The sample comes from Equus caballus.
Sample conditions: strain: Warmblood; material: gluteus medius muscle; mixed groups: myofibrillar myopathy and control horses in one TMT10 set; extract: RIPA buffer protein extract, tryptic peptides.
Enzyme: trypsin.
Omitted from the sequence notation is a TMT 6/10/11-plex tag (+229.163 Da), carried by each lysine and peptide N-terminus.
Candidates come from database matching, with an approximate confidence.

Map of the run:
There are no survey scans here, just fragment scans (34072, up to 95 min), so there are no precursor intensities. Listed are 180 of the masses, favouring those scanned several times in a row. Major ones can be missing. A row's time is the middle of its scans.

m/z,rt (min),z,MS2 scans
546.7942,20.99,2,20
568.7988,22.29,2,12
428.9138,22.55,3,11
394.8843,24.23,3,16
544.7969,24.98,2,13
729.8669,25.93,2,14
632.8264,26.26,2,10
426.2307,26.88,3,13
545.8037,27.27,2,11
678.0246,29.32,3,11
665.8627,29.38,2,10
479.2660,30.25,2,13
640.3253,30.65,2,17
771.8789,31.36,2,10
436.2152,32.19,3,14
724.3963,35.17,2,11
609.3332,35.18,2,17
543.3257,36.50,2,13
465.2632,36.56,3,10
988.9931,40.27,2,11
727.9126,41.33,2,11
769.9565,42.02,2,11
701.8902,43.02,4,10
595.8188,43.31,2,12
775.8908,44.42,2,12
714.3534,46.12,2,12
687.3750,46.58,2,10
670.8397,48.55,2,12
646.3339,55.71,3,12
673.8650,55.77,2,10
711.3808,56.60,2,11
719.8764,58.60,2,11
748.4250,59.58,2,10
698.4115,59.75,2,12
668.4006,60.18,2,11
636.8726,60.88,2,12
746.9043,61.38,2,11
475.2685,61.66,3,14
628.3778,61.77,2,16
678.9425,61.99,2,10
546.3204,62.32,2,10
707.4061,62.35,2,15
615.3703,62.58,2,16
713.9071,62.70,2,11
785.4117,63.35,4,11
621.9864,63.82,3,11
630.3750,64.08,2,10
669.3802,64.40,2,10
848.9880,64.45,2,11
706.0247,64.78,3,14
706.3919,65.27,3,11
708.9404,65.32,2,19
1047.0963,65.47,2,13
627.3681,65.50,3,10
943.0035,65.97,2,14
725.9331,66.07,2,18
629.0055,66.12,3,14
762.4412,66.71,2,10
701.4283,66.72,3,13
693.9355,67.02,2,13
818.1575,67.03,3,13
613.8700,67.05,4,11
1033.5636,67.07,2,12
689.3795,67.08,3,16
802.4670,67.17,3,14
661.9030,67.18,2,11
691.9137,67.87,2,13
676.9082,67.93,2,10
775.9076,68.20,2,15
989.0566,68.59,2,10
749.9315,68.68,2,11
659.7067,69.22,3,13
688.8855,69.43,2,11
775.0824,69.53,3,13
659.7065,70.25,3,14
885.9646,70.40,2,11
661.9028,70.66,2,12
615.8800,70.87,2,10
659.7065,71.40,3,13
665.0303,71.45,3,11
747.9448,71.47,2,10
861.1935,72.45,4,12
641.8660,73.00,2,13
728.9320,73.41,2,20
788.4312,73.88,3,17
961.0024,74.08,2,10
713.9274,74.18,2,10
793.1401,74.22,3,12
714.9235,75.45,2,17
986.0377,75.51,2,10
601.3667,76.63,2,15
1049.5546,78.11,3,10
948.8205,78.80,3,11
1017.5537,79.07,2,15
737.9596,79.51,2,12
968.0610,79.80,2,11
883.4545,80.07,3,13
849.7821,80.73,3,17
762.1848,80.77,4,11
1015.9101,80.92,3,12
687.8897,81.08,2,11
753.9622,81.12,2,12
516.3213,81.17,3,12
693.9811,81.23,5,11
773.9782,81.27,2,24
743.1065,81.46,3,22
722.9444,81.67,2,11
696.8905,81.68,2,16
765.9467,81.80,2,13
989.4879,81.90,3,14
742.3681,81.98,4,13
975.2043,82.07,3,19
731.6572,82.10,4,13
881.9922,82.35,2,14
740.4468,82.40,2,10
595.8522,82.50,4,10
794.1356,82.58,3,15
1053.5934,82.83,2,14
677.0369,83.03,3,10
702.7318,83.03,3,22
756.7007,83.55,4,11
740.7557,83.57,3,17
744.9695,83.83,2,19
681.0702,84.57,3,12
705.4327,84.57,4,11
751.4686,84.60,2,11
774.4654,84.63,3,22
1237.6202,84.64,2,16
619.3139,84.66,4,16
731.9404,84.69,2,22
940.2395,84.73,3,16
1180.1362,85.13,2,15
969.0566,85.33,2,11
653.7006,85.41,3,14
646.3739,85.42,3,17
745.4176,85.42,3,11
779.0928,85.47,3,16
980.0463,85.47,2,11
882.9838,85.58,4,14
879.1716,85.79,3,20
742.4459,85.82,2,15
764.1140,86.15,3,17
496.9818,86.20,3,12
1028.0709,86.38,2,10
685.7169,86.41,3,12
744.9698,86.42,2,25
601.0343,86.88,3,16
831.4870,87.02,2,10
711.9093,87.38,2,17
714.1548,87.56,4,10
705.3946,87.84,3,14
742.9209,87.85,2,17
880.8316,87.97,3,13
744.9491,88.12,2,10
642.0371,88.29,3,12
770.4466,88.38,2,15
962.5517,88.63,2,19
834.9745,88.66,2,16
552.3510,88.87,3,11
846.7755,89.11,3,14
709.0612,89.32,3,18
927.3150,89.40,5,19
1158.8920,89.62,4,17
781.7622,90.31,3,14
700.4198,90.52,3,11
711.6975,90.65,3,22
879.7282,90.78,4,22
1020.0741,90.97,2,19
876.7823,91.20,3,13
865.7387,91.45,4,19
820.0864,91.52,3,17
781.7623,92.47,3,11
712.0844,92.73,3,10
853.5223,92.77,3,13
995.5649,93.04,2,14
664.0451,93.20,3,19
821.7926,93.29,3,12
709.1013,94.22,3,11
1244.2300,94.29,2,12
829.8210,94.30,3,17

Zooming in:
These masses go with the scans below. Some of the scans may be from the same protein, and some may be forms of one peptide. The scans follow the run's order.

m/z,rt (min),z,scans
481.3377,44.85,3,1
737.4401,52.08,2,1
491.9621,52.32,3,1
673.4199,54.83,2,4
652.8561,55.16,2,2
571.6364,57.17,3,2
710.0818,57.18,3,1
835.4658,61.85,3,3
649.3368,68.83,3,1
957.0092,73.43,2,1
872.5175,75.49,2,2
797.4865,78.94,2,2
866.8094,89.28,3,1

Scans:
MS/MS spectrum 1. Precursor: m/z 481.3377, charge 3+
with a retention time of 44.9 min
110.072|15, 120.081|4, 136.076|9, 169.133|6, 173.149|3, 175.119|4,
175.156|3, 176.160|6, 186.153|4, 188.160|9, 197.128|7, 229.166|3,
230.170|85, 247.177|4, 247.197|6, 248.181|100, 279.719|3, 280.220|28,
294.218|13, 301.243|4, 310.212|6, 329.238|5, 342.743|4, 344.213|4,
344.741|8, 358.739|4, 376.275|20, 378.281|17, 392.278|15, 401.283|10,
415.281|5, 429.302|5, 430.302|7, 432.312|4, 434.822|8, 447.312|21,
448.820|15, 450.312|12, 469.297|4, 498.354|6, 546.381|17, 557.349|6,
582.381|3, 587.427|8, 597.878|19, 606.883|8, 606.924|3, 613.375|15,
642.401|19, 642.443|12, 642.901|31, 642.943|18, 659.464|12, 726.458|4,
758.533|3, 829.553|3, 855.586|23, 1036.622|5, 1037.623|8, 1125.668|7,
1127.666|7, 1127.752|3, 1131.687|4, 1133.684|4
Fragment annotation:
ion	m/z
y1	376.275
y2	447.312
y3	546.381
y4	659.464
y5	758.533
y6	855.586
b1	587.427
b1²⁺	294.218
b2²⁺	342.743
b3²⁺	392.278
b4²⁺	448.820
b5²⁺	498.354
y2-H2O	429.302
y4-NH3	642.443
internal-PVL	310.212
whole tag	230.170
Best hit: KPVLVAK
Match confidence: almost certain
Other possibilities: none close

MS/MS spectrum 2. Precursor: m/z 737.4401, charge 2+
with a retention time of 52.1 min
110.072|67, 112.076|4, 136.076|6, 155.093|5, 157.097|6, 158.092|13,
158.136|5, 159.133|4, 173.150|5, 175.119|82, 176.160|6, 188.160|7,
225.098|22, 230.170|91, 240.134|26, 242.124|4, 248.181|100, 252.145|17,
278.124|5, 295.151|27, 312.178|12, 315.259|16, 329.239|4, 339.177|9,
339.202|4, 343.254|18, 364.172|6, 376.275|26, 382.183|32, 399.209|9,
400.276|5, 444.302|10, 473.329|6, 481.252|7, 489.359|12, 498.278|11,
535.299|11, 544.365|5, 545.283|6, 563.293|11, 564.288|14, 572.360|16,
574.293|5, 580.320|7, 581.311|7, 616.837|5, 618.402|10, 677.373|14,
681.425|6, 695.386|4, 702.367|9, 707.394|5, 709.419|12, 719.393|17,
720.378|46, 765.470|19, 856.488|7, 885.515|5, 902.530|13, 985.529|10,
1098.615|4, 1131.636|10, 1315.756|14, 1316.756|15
Fragment annotation:
ion	m/z
y1	376.275
y2	489.359
y3	618.402
y4	765.470
y5	902.530
y7	1131.636
b1	343.254
b2	444.302
b3	572.360
b4	709.419
b5	856.488
b6	985.529
b7	1098.615
a1	315.259
a3	544.365
a4	681.425
imm. H	110.072
whole tag	230.170
Best hit: ITQHFELK
Match confidence: almost certain
Other possibilities: none close

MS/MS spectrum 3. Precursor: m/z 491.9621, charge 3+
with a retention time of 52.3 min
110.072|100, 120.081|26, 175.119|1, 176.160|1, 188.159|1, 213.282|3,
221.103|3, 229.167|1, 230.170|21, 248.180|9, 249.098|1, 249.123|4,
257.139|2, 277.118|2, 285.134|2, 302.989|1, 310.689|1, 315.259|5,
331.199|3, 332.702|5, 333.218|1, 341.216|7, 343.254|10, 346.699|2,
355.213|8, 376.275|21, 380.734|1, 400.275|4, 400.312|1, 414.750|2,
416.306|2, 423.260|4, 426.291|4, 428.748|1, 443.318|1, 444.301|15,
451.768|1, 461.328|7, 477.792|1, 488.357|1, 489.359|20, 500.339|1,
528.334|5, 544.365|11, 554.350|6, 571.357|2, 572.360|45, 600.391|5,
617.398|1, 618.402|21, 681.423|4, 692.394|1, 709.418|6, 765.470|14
The same neutral mass as scan 2, in a different charge state and at about the same time. The peaks in common include that scan's b1, b2, b3, b4, y1, y2, y3 and y4.
Fragment annotation:
ion	m/z
y1	376.275
y2	489.359
y3	618.402
y4	765.470
y5²⁺	451.768
b1	343.254
b2	444.301
b3	572.360
b4	709.418
b4²⁺	355.213
b5²⁺	428.748
y3-H2O	600.391
b2-H2O	426.291
b3-H2O	554.350
b4-NH3	692.394
b4-NH3²⁺	346.699
a1	315.259
a2	416.306
a3	544.365
a4	681.423
internal-FE-CO	249.123
internal-HF-CO	257.139
internal-FE	277.118
internal-HF	285.134
imm. H	110.072
imm. F	120.081
whole tag	230.170
Best hit: ITQHFELK
Match confidence: almost certain
Other possibilities: none close

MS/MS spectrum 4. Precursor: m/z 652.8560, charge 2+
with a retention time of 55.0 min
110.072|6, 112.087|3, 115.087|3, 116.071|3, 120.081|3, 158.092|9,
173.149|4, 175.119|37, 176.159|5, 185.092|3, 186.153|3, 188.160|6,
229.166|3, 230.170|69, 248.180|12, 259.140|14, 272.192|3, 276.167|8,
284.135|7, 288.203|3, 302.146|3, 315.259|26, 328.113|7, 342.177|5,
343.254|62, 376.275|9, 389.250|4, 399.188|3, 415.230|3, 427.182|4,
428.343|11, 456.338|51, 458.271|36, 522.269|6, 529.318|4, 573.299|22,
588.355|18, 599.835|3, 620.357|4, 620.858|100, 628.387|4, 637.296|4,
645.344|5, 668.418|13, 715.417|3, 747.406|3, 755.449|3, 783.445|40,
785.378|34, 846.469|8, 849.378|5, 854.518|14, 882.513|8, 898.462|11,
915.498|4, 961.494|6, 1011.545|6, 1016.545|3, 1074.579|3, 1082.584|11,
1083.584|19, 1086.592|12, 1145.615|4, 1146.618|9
Fragment annotation:
ion	m/z
y1	175.119
y2	276.167
y4	522.269
y5	637.296
y7	849.378
b1	343.254
b2	456.338
b4	668.418
b5	783.445
b6	882.513
y1-NH3	158.092
y2-NH3	259.140
y4-CH4SO	458.271
y5-CH4SO	573.299
y7-CH4SO	785.378
y8-CH4SO	898.462
b7-H2O	1011.545
a1	315.259
a2	428.343
a5	755.449
a6	854.518
p-CH4SO²⁺	620.858
internal-PDD	328.113
internal-PDDV	427.182
imm. R-NH3	112.087
whole tag	230.170
Best hit: LIPDDVM(+15.99)TR
Match confidence: almost certain
Other possibilities: none close

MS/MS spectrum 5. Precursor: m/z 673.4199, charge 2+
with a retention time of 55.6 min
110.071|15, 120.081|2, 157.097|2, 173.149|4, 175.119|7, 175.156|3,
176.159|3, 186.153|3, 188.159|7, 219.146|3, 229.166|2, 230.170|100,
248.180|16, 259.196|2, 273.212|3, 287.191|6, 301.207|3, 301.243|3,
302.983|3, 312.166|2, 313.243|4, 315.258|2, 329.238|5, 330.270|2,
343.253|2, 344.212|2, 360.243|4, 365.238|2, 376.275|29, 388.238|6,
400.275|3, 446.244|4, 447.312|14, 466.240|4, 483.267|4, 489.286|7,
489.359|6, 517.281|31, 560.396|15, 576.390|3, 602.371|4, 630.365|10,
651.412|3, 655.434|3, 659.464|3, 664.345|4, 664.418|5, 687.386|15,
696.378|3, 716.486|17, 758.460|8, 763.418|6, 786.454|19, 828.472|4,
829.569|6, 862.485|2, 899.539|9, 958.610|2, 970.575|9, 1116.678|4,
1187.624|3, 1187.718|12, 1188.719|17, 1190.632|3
Fragment annotation:
ion	m/z
y1	376.275
y2	447.312
y3	560.396
y4	659.464
y5	716.486
y6	829.569
y7	958.610
b1	287.191
b2	388.238
b3	517.281
b4	630.365
b5	687.386
b6	786.454
b7	899.539
b8	970.575
a1	259.196
a2	360.243
a3	489.286
a4	602.371
a6	758.460
p-H2O²⁺	664.418
internal-GV	157.097
whole tag	230.170
Best hit: GTEIGVLAK
Match confidence: almost certain
Other possibilities: none close

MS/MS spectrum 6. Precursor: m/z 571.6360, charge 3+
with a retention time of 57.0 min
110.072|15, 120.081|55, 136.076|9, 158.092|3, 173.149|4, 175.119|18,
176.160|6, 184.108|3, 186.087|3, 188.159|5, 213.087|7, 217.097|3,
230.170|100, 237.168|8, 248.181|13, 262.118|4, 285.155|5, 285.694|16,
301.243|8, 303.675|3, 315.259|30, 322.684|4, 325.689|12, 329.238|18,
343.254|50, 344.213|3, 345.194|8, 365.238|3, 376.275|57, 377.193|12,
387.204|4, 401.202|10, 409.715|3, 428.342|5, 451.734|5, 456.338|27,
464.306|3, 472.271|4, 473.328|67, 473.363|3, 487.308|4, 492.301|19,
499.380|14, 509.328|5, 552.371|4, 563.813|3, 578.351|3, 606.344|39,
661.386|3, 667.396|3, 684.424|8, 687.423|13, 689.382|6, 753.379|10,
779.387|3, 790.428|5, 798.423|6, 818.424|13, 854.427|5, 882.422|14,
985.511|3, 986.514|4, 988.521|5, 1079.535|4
Fragment annotation:
ion	m/z
y1	376.275
y2	473.328
y2²⁺	237.168
y3²⁺	285.694
y4	684.424
b1	329.238
b2	492.301
b3	606.344
b4	753.379
b5	882.422
y3-H2O	552.371
y4-NH3	667.396
b4-CH4SO	689.382
b5-CH4SO	818.424
b7-CH4SO	1079.535
a1	301.243
a2	464.306
a3	578.351
a5	854.427
internal-FN	262.118
imm. F	120.081
imm. Y	136.076
whole tag	230.170
Best hit: VYNM(+15.99)EFNPPK
Match confidence: almost certain
Other possibilities: none close

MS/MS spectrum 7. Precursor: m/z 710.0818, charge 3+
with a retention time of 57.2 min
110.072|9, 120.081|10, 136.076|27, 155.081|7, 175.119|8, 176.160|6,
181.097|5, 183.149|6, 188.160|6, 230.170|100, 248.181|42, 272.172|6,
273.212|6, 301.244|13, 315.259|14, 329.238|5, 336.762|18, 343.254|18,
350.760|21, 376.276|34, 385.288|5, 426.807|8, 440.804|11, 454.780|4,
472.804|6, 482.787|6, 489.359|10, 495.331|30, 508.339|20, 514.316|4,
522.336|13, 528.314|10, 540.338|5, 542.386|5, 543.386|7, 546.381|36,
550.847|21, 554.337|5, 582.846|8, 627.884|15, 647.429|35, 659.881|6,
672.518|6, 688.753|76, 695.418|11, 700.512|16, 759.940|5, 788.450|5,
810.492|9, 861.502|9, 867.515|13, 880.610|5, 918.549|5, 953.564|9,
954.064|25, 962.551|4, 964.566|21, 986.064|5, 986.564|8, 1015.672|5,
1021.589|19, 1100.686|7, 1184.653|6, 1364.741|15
Fragment annotation:
ion	m/z
y1	376.276
y2	489.359
y3	546.381
y4	647.429
y5	810.492
y6	867.515
y7	964.566
y7²⁺	482.787
y8	1021.589
y9	1184.653
b1	343.254
b2	700.512
b2²⁺	350.760
b4²⁺	472.804
b5²⁺	554.337
b6²⁺	582.846
b8²⁺	659.881
y11-CH4SO	1364.741
b6-CH4SO	1100.686
a1	315.259
a2	672.518
p-CH4SO³⁺	688.753
imm. Y	136.076
whole tag	230.170
Best hit: LKPM(+15.99)YGPGYTGLK
Match confidence: almost certain
Other possibilities: none close

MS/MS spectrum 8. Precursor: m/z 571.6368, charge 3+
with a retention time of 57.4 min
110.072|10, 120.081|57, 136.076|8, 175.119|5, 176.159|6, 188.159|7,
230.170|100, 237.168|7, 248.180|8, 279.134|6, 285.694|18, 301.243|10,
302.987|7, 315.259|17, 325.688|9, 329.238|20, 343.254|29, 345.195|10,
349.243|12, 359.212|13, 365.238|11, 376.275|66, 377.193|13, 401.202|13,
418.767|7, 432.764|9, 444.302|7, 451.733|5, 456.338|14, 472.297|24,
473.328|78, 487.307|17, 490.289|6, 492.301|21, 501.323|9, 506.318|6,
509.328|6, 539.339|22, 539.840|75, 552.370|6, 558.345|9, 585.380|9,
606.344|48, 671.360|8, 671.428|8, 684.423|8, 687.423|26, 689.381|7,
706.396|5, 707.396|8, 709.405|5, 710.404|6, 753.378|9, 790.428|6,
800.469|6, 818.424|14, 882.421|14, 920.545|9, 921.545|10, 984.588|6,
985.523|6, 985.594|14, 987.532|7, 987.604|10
Same precursor as scan 6 and at about the same time. Shared peaks include scan 6's b3, b4, b5, y1, y2, y2²⁺, y3²⁺ and y4.
Fragment annotation:
ion	m/z
y1	376.275
y2	473.328
y2²⁺	237.168
y3²⁺	285.694
y4	684.423
b1	329.238
b2	492.301
b3	606.344
b4	753.378
b5	882.421
y3-H2O	552.370
b4-CH4SO	689.381
b5-CH4SO	818.424
a1	301.243
imm. F	120.081
imm. Y	136.076
whole tag	230.170
Best hit: VYNM(+15.99)EFNPPK
Match confidence: almost certain
Other possibilities: none close

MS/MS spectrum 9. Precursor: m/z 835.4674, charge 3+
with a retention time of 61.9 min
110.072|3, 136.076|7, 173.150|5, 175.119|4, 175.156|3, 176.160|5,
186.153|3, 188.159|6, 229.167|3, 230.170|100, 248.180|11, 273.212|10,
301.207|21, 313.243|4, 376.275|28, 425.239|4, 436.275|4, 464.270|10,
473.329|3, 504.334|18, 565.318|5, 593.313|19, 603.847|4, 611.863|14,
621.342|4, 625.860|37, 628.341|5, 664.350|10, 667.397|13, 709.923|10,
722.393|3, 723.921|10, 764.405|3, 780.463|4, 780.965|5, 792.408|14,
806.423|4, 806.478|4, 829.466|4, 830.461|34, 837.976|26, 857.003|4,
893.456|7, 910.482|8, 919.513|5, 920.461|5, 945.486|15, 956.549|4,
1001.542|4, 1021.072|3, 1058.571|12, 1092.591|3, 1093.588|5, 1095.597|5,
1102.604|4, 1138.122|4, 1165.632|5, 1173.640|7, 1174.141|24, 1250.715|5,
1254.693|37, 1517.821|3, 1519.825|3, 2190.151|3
Fragment annotation:
ion	m/z
y1	376.275
y2	504.334
y3	667.397
y4	830.461
y5	945.486
y6	1058.571
y8	1254.693
y9²⁺	806.478
y10²⁺	857.003
y12²⁺	956.549
y13²⁺	1021.072
y14²⁺	1102.604
b1	301.207
b2	464.270
b3	593.313
b4	664.350
b5	792.408
b6	893.456
b7	1250.715
b7²⁺	625.860
b9²⁺	723.921
b10²⁺	780.463
b11²⁺	837.976
b12²⁺	919.513
y14-H2O²⁺	1093.588
a1	273.212
a2	436.275
a3	565.318
p-H2O³⁺	829.466
internal-PVLD	425.239
imm. Y	136.076
whole tag	230.170
b10²⁺ M+1	780.965
Best hit: AYEAQTKPVLDYYQK
Match confidence: almost certain
Other possibilities: none close

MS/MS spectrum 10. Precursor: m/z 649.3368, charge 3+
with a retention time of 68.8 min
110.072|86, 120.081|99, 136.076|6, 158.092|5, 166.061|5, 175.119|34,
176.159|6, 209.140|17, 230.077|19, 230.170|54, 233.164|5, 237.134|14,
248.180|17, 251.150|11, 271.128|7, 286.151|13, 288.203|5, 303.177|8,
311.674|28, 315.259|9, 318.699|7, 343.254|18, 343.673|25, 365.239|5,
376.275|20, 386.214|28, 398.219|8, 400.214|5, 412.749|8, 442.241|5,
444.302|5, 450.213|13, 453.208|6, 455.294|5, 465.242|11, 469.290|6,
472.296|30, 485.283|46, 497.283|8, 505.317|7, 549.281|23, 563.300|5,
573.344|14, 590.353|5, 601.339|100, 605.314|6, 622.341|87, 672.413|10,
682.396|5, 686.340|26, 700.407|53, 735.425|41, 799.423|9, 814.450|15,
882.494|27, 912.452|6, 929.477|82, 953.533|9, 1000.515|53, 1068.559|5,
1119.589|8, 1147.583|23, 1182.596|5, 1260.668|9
Fragment annotation:
ion	m/z
y1	175.119
y2	303.177
y3	450.213
y4	549.281
y5	686.340
y5²⁺	343.673
y6	799.423
y6²⁺	400.214
b1	343.254
b2	472.296
b3	601.339
b4	700.407
b5	814.450
b6	929.477
b7	1000.515
b8	1147.583
b9	1260.668
y1-NH3	158.092
y2-NH3	286.151
y3-CH4SO	386.214
y4-CH4SO	485.283
y5-CH4SO	622.341
y5-CH4SO²⁺	311.674
y6-CH4SO	735.425
y7-CH4SO	882.494
y8-CH4SO	953.533
y9-CH4SO	1068.559
y10-CH4SO	1182.596
b4-H2O	682.396
b6-NH3	912.452
a1	315.259
a2	444.302
a3	573.344
a4	672.413
a8	1119.589
internal-HV-CO	209.140
internal-ND	230.077
internal-HV	237.134
internal-LH	251.150
internal-FLH	398.219
internal-FLHV	497.283
imm. H	110.072
imm. F	120.081
whole tag	230.170
Best hit: LEEVNDAFLHVM(+15.99)QR
Match confidence: almost certain
Other possibilities: none close

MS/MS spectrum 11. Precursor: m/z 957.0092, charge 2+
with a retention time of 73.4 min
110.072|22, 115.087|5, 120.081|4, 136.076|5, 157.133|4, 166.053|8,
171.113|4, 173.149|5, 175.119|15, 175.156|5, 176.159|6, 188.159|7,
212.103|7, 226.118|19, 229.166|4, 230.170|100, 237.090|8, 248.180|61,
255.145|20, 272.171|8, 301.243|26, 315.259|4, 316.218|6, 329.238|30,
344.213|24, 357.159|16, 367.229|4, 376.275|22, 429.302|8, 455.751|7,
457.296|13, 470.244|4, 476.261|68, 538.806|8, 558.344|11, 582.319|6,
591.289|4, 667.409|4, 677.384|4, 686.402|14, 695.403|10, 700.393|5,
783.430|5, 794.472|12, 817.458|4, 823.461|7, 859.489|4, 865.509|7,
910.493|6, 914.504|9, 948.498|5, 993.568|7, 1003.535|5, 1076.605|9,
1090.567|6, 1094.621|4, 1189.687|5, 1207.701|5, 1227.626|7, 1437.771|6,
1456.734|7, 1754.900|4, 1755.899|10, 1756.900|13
Fragment annotation:
ion	m/z
y1	175.119
y2	272.171
y4	476.261
y5	591.289
y7	817.458
y8	1003.535
y9	1090.567
y10	1227.626
y12	1456.734
b1	344.213
b2	457.296
b3	558.344
b4	686.402
b5	823.461
b6	910.493
b10	1437.771
y2-NH3	255.145
a1	316.218
a2	429.302
p-NH3²⁺	948.498
imm. H	110.072
imm. F	120.081
whole tag	230.170
Best hit: NLTQHSWLLDGFPR
Match confidence: almost certain
Other possibilities: none close

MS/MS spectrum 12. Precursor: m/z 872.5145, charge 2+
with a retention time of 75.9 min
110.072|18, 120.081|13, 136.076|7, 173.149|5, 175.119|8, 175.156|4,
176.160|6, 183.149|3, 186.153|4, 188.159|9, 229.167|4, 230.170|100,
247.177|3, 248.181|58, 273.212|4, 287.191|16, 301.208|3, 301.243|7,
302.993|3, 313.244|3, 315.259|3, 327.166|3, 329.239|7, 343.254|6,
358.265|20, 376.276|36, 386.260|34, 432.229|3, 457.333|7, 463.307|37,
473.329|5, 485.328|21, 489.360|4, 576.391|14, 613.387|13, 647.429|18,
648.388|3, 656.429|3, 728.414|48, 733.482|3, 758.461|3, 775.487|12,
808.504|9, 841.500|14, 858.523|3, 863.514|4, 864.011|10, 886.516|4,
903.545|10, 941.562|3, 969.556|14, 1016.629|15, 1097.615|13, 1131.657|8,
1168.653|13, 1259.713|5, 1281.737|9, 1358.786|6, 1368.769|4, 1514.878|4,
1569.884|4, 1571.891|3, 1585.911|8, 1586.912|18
Fragment annotation:
ion	m/z
y1	376.276
y2	463.307
y3	576.391
y4	647.429
y5	775.487
y6	903.545
y7	1016.629
y8	1131.657
y9	1259.713
y10	1358.786
b1	287.191
b2	386.260
b3	485.328
b4	613.387
b5	728.414
b6	841.500
b7	969.556
b8	1097.615
b9	1168.653
b10	1281.737
b11	1368.769
y5-NH3	758.461
y6-NH3	886.516
a2	358.265
a3	457.333
a7	941.562
p-H2O²⁺	863.514
p-NH3²⁺	864.011
whole tag	230.170
Best hit: GVVQDLQQAISK
Match confidence: almost certain
Other possibilities: none close

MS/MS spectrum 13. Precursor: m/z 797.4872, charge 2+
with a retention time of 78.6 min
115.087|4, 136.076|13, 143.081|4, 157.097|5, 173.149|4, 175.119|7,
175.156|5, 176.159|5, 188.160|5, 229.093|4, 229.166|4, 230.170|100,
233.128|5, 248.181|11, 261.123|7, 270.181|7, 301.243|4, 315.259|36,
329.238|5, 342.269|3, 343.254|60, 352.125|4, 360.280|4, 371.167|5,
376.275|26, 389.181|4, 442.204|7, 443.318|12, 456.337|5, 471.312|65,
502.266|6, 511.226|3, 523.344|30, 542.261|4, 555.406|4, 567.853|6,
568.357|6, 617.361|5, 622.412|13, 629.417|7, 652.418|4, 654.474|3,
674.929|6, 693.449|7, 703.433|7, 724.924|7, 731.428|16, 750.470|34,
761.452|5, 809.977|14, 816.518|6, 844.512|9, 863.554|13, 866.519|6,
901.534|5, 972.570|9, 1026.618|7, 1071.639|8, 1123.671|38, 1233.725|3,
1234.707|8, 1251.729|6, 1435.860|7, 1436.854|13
Fragment annotation:
ion	m/z
y1	376.275
y2	523.344
y3	622.412
y4	693.449
y5	750.470
y6	863.554
y7	1026.618
y8	1123.671
y9	1251.729
b1	343.254
b2	471.312
b4	731.428
b5	844.512
b6	901.534
b7	972.570
b8	1071.639
y9-NH3	1234.707
a1	315.259
a2	443.318
a4	703.433
a5	816.518
internal-PY-CO	233.128
internal-PY	261.123
internal-QPY	389.181
internal-QPYI	502.266
imm. Y	136.076
whole tag	230.170
Best hit: IQPYIGAVFK
Match confidence: almost certain
Other possibilities: none close

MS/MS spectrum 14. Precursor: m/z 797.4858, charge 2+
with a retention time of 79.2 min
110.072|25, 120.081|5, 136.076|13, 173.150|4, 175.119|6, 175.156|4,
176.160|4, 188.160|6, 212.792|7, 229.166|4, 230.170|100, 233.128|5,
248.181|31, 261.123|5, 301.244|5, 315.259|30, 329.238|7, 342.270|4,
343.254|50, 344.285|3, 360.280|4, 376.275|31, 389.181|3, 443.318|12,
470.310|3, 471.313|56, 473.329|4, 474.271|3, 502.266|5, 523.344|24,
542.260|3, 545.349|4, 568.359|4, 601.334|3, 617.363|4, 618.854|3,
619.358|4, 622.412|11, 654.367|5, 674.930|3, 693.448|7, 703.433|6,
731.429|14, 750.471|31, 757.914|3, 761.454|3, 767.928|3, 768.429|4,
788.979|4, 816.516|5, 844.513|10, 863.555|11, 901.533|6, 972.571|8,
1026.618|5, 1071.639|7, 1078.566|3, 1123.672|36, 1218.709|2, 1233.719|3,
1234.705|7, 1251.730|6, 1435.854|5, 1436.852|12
The same precursor as scan 13. The peaks in common include scan 13's y2, y3, y4, y5, y6, y7, y8 and y9.
Fragment annotation:
ion	m/z
y1	376.275
y2	523.344
y3	622.412
y4	693.448
y5	750.471
y6	863.555
y7	1026.618
y8	1123.672
y9	1251.730
b1	343.254
b2	471.313
b4	731.429
b5	844.513
b6	901.533
b7	972.571
b8	1071.639
b9	1218.709
y9-NH3	1234.705
a1	315.259
a2	443.318
a4	703.433
a5	816.516
p-NH3²⁺	788.979
internal-PY-CO	233.128
internal-PY	261.123
internal-QPY	389.181
internal-QPYI	502.266
internal-PYIGAV	601.334
imm. F	120.081
imm. Y	136.076
whole tag	230.170
Best hit: IQPYIGAVFK
Match confidence: almost certain
Other possibilities: none close

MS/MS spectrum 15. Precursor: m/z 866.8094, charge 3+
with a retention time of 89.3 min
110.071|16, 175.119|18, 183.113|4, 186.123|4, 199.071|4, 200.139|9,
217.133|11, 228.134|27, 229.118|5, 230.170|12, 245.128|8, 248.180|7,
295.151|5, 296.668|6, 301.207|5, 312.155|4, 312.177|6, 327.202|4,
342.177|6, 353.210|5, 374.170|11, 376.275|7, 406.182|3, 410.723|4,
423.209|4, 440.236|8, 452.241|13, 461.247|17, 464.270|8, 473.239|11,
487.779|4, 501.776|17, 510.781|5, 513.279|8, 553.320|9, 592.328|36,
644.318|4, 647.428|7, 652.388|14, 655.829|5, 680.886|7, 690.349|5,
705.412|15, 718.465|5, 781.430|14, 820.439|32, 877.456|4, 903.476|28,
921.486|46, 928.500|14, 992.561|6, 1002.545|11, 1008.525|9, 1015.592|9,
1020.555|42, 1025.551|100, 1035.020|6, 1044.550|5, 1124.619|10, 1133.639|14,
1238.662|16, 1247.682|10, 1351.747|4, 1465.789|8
Fragment annotation:
ion	m/z
y1	175.119
y2	312.177
y3	440.236
y4	553.320
y5	652.388
y6	781.430
y7	928.500
y8	1025.551
y8²⁺	513.279
y9	1124.619
y10	1238.662
y11	1351.747
y12	1465.789
b1	301.207
b2	464.270
b3	592.328
b4	705.412
b5	820.439
b6	921.486
b7	1020.555
b8	1133.639
b9	1247.682
y2-NH3	295.151
y3-NH3	423.209
y8-NH3	1008.525
b6-H2O	903.476
b7-H2O	1002.545
a7	992.561
internal-IN-CO	200.139
internal-PF-CO	217.133
internal-IN	228.134
internal-ID	229.118
internal-PF	245.128
internal-VIN	327.202
internal-NLN	342.177
internal-PFE	374.170
internal-VPFE	473.239
imm. H	110.071
whole tag	230.170
Best hit: AYQIDTVINLNVPFEVIQHR
Match confidence: almost certain
Other possibilities: none close

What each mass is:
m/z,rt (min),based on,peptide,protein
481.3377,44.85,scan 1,KPVLVAK,EEF1D
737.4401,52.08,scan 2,ITQHFELK,AK3
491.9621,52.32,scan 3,ITQHFELK,AK3
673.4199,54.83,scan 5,GTEIGVLAK,AK3
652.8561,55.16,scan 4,LIPDDVM(+15.99)TR,AK3
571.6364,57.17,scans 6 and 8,VYNM(+15.99)EFNPPK,AK3
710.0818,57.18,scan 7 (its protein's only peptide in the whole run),LKPM(+15.99)YGPGYTGLK,USP13 (rests on one peptide)
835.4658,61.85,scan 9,AYEAQTKPVLDYYQK,a variant or close relative of AK3
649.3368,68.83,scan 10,LEEVNDAFLHVM(+15.99)QR,Enoyl reductase (ER) domain-containing protein (F7CZS1)
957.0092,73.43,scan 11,NLTQHSWLLDGFPR,AK3
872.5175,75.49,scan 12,GVVQDLQQAISK,EEF1D
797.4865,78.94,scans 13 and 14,IQPYIGAVFK,Enoyl reductase (ER) domain-containing protein (F7CZS1)
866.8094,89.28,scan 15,AYQIDTVINLNVPFEVIQHR,AK3

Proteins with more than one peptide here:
- Scans 1 and 12: 2 peptides of Elongation factor 1-delta (EEF1D, A0A9L0TU59). These scans cover residues 548-559 and 640-646 of its 732 residues.
- Scans 2, 3, 4, 5, 6, 8, 9, 11 and 15: 7 peptides of GTP:AMP phosphotransferase AK3, mitochondrial (AK3, A0A5F5PGT1) or of its close relatives.
- Scans 10, 13 and 14: 2 peptides of Enoyl reductase (ER) domain-containing protein (LOC100062369, F7CZS1). These scans cover residues 316-339 of its 350 residues.